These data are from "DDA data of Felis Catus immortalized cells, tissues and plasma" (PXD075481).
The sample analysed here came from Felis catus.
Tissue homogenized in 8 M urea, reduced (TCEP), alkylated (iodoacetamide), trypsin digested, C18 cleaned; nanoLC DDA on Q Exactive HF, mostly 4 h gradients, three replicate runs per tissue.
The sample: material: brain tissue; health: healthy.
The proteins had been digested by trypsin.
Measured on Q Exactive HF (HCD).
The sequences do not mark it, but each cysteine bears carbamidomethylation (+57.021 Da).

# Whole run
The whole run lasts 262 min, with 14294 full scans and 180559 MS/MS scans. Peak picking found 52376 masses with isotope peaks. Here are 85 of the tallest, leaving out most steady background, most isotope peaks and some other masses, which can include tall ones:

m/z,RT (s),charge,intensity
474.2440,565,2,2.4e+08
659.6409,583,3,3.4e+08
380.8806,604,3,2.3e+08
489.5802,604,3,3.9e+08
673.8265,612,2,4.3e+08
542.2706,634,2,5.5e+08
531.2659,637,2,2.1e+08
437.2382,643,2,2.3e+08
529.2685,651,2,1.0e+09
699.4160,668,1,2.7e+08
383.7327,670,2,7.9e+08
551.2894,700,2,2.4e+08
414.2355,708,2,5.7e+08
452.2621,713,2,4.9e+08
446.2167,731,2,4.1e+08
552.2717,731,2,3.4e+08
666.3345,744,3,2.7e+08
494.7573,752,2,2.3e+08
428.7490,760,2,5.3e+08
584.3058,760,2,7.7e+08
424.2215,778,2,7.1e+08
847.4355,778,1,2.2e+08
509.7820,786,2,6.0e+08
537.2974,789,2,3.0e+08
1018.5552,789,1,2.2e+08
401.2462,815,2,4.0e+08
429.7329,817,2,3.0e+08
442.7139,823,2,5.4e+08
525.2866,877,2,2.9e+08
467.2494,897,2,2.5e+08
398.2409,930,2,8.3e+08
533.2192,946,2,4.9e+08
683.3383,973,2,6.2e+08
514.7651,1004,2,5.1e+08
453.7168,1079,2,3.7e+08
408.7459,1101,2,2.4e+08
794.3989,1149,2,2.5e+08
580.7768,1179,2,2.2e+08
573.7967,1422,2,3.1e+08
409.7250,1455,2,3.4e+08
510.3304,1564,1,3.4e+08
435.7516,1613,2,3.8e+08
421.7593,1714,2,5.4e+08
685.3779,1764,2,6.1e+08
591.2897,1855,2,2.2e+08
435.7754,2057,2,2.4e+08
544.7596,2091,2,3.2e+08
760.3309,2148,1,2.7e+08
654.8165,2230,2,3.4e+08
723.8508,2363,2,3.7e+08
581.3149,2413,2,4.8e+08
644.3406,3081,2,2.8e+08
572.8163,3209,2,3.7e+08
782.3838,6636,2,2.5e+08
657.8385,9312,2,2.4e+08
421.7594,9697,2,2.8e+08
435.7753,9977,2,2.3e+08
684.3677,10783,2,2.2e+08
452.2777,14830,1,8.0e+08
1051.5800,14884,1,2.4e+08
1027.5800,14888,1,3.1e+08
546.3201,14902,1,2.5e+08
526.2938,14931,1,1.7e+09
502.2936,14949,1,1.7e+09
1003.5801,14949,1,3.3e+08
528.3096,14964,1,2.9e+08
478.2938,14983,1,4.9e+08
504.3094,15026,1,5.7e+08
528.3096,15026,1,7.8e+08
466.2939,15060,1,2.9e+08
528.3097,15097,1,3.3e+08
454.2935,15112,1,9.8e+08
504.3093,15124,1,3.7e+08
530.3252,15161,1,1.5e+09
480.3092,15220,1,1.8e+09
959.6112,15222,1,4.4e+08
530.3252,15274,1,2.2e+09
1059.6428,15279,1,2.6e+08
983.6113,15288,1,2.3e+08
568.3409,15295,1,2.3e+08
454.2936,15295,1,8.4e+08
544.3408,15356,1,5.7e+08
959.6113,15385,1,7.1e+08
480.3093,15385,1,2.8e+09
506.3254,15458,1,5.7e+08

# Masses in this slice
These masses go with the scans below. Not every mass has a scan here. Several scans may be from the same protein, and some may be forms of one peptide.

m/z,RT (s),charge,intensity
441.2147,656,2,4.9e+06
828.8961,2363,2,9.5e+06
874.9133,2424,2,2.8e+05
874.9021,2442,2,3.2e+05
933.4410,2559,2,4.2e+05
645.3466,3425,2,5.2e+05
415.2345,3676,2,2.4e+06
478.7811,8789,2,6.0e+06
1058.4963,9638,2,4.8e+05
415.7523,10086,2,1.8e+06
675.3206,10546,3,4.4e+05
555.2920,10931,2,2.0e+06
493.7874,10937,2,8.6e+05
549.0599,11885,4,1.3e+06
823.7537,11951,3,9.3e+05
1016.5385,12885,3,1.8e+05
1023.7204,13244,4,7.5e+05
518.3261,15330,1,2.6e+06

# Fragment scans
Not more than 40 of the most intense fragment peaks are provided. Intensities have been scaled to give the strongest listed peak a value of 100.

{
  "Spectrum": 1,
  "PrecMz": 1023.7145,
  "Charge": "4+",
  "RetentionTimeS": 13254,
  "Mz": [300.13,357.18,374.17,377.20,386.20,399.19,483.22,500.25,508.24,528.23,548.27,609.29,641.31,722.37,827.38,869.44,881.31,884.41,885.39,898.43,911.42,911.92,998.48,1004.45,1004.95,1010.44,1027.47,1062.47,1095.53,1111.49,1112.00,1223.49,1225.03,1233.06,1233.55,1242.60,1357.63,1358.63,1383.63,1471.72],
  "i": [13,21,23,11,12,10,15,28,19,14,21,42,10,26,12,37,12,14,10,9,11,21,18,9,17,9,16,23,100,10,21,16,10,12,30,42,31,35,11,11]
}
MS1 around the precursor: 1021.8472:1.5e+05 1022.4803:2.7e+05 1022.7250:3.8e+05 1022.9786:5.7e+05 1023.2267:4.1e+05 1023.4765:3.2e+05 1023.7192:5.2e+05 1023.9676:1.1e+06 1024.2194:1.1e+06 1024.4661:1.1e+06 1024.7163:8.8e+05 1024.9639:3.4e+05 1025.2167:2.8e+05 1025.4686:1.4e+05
Rank 1: SLGQNPTEAELQDMINEVDADGNGTIDFPEFLTMMAR + a sodium ion in place of a proton (+21.982 Da) (site open)
ID confidence: good, 90%
From: EF-hand domain-containing protein (NFYB, A0ABI7X5G1)
Peak annotations: y9 = 1095.53, y5 = 609.29, y10 = 1242.60, y7 = 869.44, y11 iso1 = 1358.63, y11 = 1357.63, b5 = 500.25, y6 = 722.37, FPE internal = 374.17, y20++ iso1 = 1112.00, LQD internal = 357.18, y9++ = 548.27, y4 = 508.24, y8 = 998.48, y18++ iso1 = 1004.95, b10 = 1027.47, b5-NH3 = 483.22, PTEAE internal = 528.23, GQN internal = 300.13, b4 = 386.20, y22++ = 1233.06, b8 = 827.38, y3 = 377.20, b13 = 1383.63, PTEA internal = 399.19, y20++ = 1111.49, y18++ = 1004.45, b10-NH3 = 1010.44, b9 = 898.43

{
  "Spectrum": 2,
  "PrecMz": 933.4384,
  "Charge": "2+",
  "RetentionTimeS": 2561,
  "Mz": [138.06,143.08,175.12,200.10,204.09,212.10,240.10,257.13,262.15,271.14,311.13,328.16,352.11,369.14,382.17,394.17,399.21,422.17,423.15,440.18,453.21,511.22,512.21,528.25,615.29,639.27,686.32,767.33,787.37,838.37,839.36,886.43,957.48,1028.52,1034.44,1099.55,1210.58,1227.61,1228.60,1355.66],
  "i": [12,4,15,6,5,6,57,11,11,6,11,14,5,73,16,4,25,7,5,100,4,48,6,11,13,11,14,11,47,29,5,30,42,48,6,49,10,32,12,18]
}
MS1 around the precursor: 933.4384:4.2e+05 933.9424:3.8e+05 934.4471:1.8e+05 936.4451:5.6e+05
Rank 1: [Gln->pyro-Glu]-QQEAAQQAAAVTASEHSR
ID confidence: firm, 99%
From: Sodium channel protein (SCN1A, A0ABI7ZN22)
Peak annotations: b4 = 440.18, b3 = 369.14, b2 = 240.10, y11 = 1099.55, y10 = 1028.52, b5 = 511.22, y7 = 787.37, y9 = 957.48, y12 = 1227.61, y8 = 886.43, b8 = 838.37, y3 = 399.21, y13 = 1355.66, y1 = 175.12, AQQ internal = 328.16, y6 = 686.32, y5 = 615.29, y2 = 262.15, b6 = 639.27, b7 = 767.33, QQ internal = 257.13, y4 = 528.25, y12-NH3 = 1210.58, b4-H2O = 422.17, AQ internal = 200.10, a2 = 212.10, AAQ internal = 271.14, b3-NH3 = 352.11, b4-NH3 = 423.15, AA internal = 143.08

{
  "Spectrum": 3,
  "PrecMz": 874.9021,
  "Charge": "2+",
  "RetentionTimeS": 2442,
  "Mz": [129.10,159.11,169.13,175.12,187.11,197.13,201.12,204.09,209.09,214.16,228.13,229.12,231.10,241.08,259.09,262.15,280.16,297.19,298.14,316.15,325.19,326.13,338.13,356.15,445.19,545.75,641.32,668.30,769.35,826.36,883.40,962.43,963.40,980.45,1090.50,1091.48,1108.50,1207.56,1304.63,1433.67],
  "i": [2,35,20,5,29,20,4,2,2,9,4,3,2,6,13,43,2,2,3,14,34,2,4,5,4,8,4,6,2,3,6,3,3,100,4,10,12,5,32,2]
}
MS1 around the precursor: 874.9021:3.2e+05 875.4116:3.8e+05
Rank 1: SVEEPVQPGGTGFSDSR
ID confidence: firm, 99%
From: Kinesin light chain (KLC2, A0ABI8ARX2)
Peak annotations: y10 = 980.45, y2 = 262.15, a2 = 159.11, PVQ internal = 325.19, y13 = 1304.63, b2 = 187.11, PV-CO internal = 169.13, PV internal = 197.13, b3 = 316.15, EE internal = 259.09, y11 = 1108.50, y11-NH3 = 1091.48, y11-H2O++ = 545.75, EE-H2O internal = 241.08, y6 = 668.30, y9 = 883.40, y12 = 1207.56, y1 = 175.12, EEP internal = 356.15, VQ internal = 228.13, b4 = 445.19, b6 = 641.32, y11-H2O = 1090.50, VE-CO internal = 201.12, EEP-H2O internal = 338.13, y10-H2O = 962.43, VE internal = 229.12, y8 = 826.36, b3-H2O = 298.14, EE-CO internal = 231.10, y14 = 1433.67, y7 = 769.35

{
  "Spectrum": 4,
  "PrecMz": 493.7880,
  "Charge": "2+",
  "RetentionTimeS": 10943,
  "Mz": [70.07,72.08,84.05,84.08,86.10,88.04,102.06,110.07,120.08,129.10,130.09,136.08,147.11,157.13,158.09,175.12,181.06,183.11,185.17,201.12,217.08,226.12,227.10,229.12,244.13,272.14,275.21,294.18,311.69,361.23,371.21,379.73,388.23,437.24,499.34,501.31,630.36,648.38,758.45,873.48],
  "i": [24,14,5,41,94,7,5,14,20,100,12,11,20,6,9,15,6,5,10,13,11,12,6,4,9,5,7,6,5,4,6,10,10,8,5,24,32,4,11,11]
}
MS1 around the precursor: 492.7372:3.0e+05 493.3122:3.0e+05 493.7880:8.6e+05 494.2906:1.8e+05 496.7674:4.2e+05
Rank 1: IDKELVNR
ID confidence: good, 95%
From: Tryptophan--tRNA ligase, cytoplasmic (WARS1, A0ABI7XNA1)
Peak annotations: imm L/I = 86.10, imm K-NH3 = 84.08, y5 = 630.36, y4 = 501.31, y1 = 175.12, imm V = 72.08, a2 = 201.12, y6 = 758.45, y7 = 873.48, y3 = 388.23, y6++ = 379.73, DK internal = 244.13, y1-NH3 = 158.09, y7++ = 437.24, imm D = 88.04, y6-NH3++ = 371.21, imm E = 102.06, y2-NH3 = 272.14, imm E-H2O = 84.05, b2 = 229.12

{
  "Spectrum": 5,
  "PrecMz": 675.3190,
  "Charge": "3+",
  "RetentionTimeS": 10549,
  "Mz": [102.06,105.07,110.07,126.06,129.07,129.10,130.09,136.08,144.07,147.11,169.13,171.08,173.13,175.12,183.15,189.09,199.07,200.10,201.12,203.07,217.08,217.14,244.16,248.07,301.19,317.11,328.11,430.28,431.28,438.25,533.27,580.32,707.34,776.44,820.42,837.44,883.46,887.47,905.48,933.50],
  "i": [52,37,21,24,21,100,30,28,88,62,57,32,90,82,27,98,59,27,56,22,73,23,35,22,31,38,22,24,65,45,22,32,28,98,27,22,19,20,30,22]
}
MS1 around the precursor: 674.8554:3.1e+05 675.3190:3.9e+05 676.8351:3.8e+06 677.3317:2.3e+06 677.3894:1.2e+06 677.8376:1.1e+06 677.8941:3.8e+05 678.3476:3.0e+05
Rank 1: DTSEDTEELVEPVAAHGPK
ID confidence: good, 90%
From: 26S proteasome non-ATPase regulatory subunit 1 (PSMD1, A0ABI7YI52)
Peak annotations: y1-H2O = 129.10, a2 = 189.09, y8 = 776.44, b2 = 217.08, y1 = 147.11, b2-H2O = 199.07, imm E = 102.06, y4 = 438.25, y2 = 244.16, y6 = 580.32, y3 = 301.19, y9 = 905.48, y1-NH3 = 130.09, imm H = 110.07, y9-H2O = 887.47
Probably co-isolated: SDNVLLGMEGSVK/2 at m/z 674.85, with b2 = 203.07, b3 = 317.11, y7 = 707.34, y8 = 820.42, y9 = 933.50

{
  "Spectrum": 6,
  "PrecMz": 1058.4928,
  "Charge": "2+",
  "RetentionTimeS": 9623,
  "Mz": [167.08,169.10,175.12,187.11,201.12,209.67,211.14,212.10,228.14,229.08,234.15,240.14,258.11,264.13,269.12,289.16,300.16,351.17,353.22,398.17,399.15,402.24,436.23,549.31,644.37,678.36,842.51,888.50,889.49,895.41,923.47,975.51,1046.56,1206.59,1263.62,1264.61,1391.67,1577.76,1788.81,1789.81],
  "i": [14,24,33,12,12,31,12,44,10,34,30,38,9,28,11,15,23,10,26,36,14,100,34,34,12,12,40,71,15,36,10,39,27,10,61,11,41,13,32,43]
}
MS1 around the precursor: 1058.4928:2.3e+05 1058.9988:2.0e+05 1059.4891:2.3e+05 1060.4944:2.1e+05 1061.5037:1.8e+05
Rank 1: [Acetyl]-ADVPNGEQGCASPLELFNR
ID confidence: firm, 99%
From: Tryptophan--tRNA ligase, cytoplasmic (WARS1, A0ABI7XNA1)
Peak annotations: y7 = 888.50, y11 = 1263.62, PN internal = 212.10, y12 = 1391.67, PNGE internal = 398.17, b2 = 229.08, y4 = 549.31, y3 = 436.23, y1 = 175.12, y9 = 1046.56, a3 = 300.16, y2 = 289.16, PL internal = 211.14, y5 = 678.36, PNG internal = 269.12, y10 = 1206.59, EQ internal = 258.11

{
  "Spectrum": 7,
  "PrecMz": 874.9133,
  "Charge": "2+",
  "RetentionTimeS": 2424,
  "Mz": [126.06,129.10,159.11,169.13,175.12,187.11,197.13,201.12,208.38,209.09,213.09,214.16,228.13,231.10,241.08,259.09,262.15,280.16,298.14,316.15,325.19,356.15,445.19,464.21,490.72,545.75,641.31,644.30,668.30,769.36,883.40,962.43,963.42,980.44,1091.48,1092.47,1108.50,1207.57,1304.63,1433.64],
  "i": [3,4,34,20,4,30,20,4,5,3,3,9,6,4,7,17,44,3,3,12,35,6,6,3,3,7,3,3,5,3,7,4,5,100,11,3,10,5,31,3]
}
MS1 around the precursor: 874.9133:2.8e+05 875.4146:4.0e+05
Same precursor as scan 3 and at about the same time. Shared peaks include scan 3's y1, y2, y6, y9, y10, y11, y12 and y13.
Rank 1: SVEEPVQPGGTGFSDSR
ID confidence: firm, 99%
From: Kinesin light chain (KLC2, A0ABI8ARX2)
Peak annotations: y10 = 980.44, y2 = 262.15, PVQ internal = 325.19, a2 = 159.11, y13 = 1304.63, b2 = 187.11, PV-CO internal = 169.13, PV internal = 197.13, EE internal = 259.09, b3 = 316.15, y11-NH3 = 1091.48, y11 = 1108.50, y11-H2O++ = 545.75, EE-H2O internal = 241.08, y9 = 883.40, b4 = 445.19, EEP internal = 356.15, VQ internal = 228.13, y6 = 668.30, y12 = 1207.57, y10-H2O = 962.43, y1 = 175.12, EE-CO internal = 231.10, b3-H2O = 298.14, b6 = 641.31, y10++ = 490.72, y4 = 464.21, y13-NH3++ = 644.30

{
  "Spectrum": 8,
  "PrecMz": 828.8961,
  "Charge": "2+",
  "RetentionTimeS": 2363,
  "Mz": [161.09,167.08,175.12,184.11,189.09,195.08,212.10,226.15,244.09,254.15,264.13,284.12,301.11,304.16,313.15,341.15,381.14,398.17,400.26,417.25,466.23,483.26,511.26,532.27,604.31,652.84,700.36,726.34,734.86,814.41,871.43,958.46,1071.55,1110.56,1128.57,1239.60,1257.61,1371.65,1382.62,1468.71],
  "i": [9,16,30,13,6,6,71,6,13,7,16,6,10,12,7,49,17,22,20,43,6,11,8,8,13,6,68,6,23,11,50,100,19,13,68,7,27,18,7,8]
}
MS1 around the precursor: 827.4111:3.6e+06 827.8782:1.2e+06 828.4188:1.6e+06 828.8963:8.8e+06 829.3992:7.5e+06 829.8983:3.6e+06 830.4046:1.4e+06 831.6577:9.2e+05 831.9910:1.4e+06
Rank 1: TSPNEGLSGNPADIER
ID confidence: firm, 99%
From: Calcium-transporting ATPase (ATP2B1, A0ABI7X7K9)
Peak annotations: y9 = 958.46, PN internal = 212.10, y11 = 1128.57, y6 = 700.36, y8 = 871.43, PNE internal = 341.15, y3 = 417.25, y1 = 175.12, y12 = 1257.61, y14++ = 734.86, PNEG internal = 398.17, y10 = 1071.55, y13 = 1371.65, NE internal = 244.09, PN-CO internal = 184.11, y11-H2O = 1110.56, y2 = 304.16, y7 = 814.41, NEG internal = 301.11, a2 = 161.09, y4 = 532.27, y14 = 1468.71, PNEGL internal = 511.26, y12-H2O = 1239.60, b2 = 189.09, PAD internal = 284.12, y14-NH3++ = 726.34

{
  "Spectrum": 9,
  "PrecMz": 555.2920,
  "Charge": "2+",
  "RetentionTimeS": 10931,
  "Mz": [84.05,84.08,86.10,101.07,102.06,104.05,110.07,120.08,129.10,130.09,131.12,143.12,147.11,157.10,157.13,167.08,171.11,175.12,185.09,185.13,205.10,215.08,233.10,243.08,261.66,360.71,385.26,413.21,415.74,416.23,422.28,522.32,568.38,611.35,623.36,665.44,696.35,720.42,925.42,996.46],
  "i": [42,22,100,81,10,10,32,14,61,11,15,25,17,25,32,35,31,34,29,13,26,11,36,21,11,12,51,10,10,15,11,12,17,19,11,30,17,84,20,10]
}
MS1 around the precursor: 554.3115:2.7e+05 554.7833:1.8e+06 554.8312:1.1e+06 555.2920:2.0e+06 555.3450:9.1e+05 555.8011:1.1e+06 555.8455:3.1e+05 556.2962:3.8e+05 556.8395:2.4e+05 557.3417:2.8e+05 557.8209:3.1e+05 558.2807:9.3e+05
Rank 1: unassigned

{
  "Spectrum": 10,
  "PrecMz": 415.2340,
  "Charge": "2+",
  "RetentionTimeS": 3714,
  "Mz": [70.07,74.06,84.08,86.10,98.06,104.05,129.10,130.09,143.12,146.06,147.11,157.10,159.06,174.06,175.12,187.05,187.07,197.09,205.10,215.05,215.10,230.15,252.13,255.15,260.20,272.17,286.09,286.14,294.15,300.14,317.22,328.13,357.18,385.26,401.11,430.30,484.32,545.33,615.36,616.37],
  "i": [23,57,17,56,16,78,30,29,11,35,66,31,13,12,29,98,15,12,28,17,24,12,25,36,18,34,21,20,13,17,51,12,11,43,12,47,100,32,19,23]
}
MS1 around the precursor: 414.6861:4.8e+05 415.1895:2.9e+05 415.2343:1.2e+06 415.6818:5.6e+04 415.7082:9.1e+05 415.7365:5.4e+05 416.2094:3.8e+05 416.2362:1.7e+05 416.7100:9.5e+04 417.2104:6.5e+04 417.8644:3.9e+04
Rank 1: [Acetyl]-ATMVLPR
ID confidence: firm, 99%
From: Kinesin light chain (KLC2, A0ABI8ARX2)
Peak annotations: y4 = 484.32, imm M = 104.05, imm T = 74.06, imm L/I = 86.10, y3 = 385.26, y2-NH3 = 255.15, y2 = 272.17, y1 = 175.12, b2 = 215.10, imm P = 70.07, y5 = 615.36, b3-H2O = 328.13, b2-H2O = 197.09

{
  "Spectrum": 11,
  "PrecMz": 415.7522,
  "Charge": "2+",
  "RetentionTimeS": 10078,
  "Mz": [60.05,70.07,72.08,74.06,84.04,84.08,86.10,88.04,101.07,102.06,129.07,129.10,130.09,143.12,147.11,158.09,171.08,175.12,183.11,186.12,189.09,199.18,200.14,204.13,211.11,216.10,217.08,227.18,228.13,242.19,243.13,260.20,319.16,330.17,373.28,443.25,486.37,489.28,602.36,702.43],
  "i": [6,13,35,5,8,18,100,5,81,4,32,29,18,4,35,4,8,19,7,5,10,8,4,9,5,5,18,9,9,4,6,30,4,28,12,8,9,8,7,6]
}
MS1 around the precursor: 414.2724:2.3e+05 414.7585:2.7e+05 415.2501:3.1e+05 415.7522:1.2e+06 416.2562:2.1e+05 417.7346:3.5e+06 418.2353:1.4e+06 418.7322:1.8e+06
Rank 1: GASEILLK
ID confidence: tentative, 45%
Next best: GASEIILK (tentative, 45%)
These differ only by I and L, which have the same mass.
From: Calcium-transporting ATPase (ATP2B1, A0ABI7X7K9)
Peak annotations (top candidate): imm L/I = 86.10, a2 = 101.07, y1 = 147.11, b2 = 129.07, y2 = 260.20, y1-H2O = 129.10, SEI internal = 330.17, SE internal = 217.08, y1-NH3 = 130.09, imm K-NH3 = 84.08, y3 = 373.28, SE-CO internal = 189.09, y4 = 486.37, IL internal = 227.18, SEIL internal = 443.25, imm E-H2O = 84.04, IL-CO internal = 199.18, imm S = 60.05, EI internal = 243.13, b3 = 216.10, y2-H2O = 242.19, imm E = 102.06

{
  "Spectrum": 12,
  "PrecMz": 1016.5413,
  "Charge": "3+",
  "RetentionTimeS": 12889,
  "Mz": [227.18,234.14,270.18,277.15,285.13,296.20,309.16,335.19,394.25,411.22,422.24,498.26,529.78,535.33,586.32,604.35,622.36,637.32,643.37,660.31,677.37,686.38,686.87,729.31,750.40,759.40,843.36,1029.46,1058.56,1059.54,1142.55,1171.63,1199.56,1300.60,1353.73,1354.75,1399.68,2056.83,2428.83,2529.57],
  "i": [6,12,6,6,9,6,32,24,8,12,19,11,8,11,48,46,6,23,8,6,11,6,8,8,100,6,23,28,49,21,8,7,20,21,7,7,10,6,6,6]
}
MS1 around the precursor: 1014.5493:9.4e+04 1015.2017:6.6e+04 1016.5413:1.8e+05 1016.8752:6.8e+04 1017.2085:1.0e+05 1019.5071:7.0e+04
Rank 1: IPEPEAIPPNILSYLVTGISVNCAYTSK with an M+1 precursor
ID confidence: firm, 98%
From: Calcium-transporting ATPase (ATP2B1, A0ABI7X7K9)
Peak annotations: b7 = 750.40, b10 = 1058.56, PPN internal = 309.16, y9 = 1029.46, y3 = 335.19, y7 = 843.36, b6 = 637.32, y12 = 1300.60, y11 = 1199.56, IPPN internal = 422.24, y2 = 234.14, PEAI internal = 411.22, y4 = 498.26, y13 = 1399.68, y10 = 1142.55, y6 = 729.31, b13-NH3 = 1354.75, b11 = 1171.63, b13-H2O = 1353.73, YL internal = 277.15, IL internal = 227.18, PPNILS internal = 622.36

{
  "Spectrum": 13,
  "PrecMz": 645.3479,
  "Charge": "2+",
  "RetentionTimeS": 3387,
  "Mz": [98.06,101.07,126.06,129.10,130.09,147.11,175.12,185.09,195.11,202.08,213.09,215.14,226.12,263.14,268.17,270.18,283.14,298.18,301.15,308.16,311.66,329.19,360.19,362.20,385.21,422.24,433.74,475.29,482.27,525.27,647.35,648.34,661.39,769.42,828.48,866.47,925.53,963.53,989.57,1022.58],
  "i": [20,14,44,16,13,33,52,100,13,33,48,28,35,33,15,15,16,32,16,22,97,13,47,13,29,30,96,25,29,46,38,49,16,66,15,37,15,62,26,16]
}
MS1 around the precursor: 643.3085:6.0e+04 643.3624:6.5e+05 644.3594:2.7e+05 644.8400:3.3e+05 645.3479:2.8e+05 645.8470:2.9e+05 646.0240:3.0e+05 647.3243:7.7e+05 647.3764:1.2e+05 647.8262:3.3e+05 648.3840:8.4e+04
Rank 1: NSVSQISVLTGGK
ID confidence: fair, 80%
Next best: DPLPPPGLTPER with an M+1 precursor (speculative, 15%)
Different peptides fit this precursor.
From: Actin-related protein 2/3 complex subunit (ARPC1B, A0ABI7WC40), if the peptide is right
Peak annotations (top candidate): b2 = 202.08, y1 = 147.11, y10 = 989.57, y5 = 475.29, b3-H2O = 283.14, y1-H2O = 129.10, b3 = 301.15, y7 = 661.39, imm Q = 101.07, y4 = 362.20, y1-NH3 = 130.09

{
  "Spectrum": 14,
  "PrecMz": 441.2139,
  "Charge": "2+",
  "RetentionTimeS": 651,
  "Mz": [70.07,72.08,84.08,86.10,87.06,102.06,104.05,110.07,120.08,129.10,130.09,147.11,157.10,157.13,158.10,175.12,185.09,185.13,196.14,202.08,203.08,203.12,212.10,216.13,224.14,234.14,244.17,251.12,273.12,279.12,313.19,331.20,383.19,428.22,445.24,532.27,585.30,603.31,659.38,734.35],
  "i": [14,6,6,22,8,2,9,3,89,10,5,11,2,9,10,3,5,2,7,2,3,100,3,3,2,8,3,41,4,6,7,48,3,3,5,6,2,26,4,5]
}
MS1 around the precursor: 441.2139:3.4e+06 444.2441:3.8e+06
Rank 1: FMASNPSK
ID confidence: firm, 98%
From: Sodium channel protein (SCN1A, A0ABI7ZN22)
Peak annotations: imm F = 120.08, y3 = 331.20, a2 = 251.12, y6 = 603.31, imm P = 70.07, y1 = 147.11, y1-H2O = 129.10, imm M = 104.05, imm N = 87.06, y2 = 234.14, y3-H2O = 313.19, imm K-NH3 = 84.08, b2 = 279.12, y5 = 532.27, PS internal = 185.09, y7 = 734.35, y4 = 445.24, y1-NH3 = 130.09, ASN internal = 273.12, y4-NH3 = 428.22, MA internal = 203.08, y2-H2O = 216.13, NP internal = 212.10, y6-H2O = 585.30, PS-CO internal = 157.10, SN internal = 202.08

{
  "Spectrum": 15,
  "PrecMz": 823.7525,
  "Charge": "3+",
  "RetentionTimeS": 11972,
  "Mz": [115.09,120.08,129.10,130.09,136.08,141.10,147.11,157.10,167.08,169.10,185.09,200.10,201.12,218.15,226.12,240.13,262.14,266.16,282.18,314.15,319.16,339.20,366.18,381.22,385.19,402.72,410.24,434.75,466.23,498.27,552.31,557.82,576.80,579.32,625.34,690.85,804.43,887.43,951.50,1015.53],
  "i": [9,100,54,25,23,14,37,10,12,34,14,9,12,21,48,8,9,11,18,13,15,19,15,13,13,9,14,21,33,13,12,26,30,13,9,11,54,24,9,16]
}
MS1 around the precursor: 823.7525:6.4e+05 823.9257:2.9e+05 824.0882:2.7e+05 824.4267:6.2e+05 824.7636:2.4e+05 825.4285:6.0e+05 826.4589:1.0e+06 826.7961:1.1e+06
Rank 1: ISFPAIQAAPSFSNSFPQIFGDK
ID confidence: good, 90%
From: Tryptophan--tRNA ligase, cytoplasmic (WARS1, A0ABI7XNA1)
Peak annotations: imm F = 120.08, y7 = 804.43, y1-H2O = 129.10, PQ internal = 226.12, y1 = 147.11, PA internal = 169.10, y4 = 466.23, y1-NH3 = 130.09, PQI internal = 339.20, PAI internal = 282.18, y3 = 319.16, PA-CO internal = 141.10, PAIQ internal = 410.24, PS internal = 185.09, y5 = 579.32, b5-H2O = 498.27, PS-H2O internal = 167.08, PAIQAA internal = 552.31, b2 = 201.12, PS-CO internal = 157.10, y8 = 951.50, y2 = 262.14, QA internal = 200.10, y7++ = 402.72, AAP internal = 240.13

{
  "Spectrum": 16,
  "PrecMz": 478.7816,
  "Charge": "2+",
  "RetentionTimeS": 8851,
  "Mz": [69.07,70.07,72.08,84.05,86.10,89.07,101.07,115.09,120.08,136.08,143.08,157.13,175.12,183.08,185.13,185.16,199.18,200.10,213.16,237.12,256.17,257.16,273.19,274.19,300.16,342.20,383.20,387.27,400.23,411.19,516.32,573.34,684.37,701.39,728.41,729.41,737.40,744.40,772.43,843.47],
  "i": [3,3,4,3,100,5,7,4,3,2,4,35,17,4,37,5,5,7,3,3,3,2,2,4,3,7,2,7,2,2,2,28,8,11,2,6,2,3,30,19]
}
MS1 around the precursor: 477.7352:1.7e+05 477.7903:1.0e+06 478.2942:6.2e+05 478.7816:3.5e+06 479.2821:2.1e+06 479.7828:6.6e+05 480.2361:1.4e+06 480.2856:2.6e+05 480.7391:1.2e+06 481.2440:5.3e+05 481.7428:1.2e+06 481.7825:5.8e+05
Rank 1: IAAQGELVR
ID confidence: firm, 99%
From: Tryptophan--tRNA ligase, cytoplasmic (WARS1, A0ABI7XNA1)
Peak annotations: imm L/I = 86.10, b2 = 185.13, a2 = 157.13, y7 = 772.43, y5 = 573.34, y8 = 843.47, y1 = 175.12, y6 = 701.39, y6-NH3 = 684.37, imm Q = 101.07, y3 = 387.27, AQ internal = 200.10, y6-H2O++ = 342.20, LV-CO internal = 185.16, AA internal = 143.08, imm V = 72.08, y2 = 274.19, AA-CO internal = 115.09, b3 = 256.17, GEL internal = 300.16, LV internal = 213.16, imm E-H2O = 84.05, y2-NH3 = 257.16, y4 = 516.32

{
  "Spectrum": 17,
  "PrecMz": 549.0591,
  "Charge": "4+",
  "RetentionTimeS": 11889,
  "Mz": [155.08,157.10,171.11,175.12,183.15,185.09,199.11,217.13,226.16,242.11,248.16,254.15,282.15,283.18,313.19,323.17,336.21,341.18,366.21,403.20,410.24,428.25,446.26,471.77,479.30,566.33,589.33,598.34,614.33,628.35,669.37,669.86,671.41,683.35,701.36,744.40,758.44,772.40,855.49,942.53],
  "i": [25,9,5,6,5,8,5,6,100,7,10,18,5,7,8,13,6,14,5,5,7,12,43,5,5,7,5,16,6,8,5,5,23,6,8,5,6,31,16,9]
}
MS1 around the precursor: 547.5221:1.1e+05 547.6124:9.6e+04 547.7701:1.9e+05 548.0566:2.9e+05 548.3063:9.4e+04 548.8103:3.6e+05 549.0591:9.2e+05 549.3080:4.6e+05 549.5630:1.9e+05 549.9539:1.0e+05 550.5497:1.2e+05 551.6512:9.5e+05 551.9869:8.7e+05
Rank 1: not identified

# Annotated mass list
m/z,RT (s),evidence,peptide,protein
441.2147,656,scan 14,FMASNPSK,SCN1A
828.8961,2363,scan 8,TSPNEGLSGNPADIER,ATP2B1
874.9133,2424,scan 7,SVEEPVQPGGTGFSDSR,KLC2
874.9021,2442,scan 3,SVEEPVQPGGTGFSDSR,KLC2
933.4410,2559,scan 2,[Gln->pyro-Glu]-QQEAAQQAAAVTASEHSR,SCN1A
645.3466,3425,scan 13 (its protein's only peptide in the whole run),NSVSQISVLTGGK (uncertain),"ARPC1B, if the peptide is right (rests on one peptide)"
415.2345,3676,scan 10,[Acetyl]-ATMVLPR,KLC2
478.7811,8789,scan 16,IAAQGELVR,WARS1
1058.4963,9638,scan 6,[Acetyl]-ADVPNGEQGCASPLELFNR,WARS1
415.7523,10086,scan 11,GASEILLK (I or L uncertain),ATP2B1
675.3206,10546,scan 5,DTSEDTEELVEPVAAHGPK,PSMD1
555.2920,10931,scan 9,unlabelled,-
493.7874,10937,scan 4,IDKELVNR,WARS1
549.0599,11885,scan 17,unlabelled,-
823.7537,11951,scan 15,ISFPAIQAAPSFSNSFPQIFGDK,WARS1
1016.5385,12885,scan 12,IPEPEAIPPNILSYLVTGISVNCAYTSK with an M+1 precursor,ATP2B1
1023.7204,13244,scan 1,"SLGQNPTEAELQDMINEVDADGNGTIDFPEFLTMMAR plus a sodium ion in place of a proton (+21.982 Da), site not determined",NFYB
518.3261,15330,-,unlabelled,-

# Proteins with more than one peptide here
- Scans 2 and 14: 2 peptides of Sodium channel protein (SCN1A, A0ABI7ZN22). These scans cover residues 454-471 and 1892-1899 of its 2008 residues.
- Scans 3, 7 and 10: 2 peptides of Kinesin light chain (KLC2, A0ABI8ARX2). These scans cover residues 2-8 and 512-528 of its 545 residues.
- Scans 4, 6, 15 and 16: 4 peptides of Tryptophan--tRNA ligase, cytoplasmic (WARS1, A0ABI7XNA1). These scans cover residues 2-29, 117-124 and 283-305 of its 476 residues.
- Scans 8, 11 and 12: 3 peptides of Calcium-transporting ATPase (ATP2B1, A0ABI7X7K9). These scans cover residues 65-80, 500-527 and 602-609 of its 1176 residues.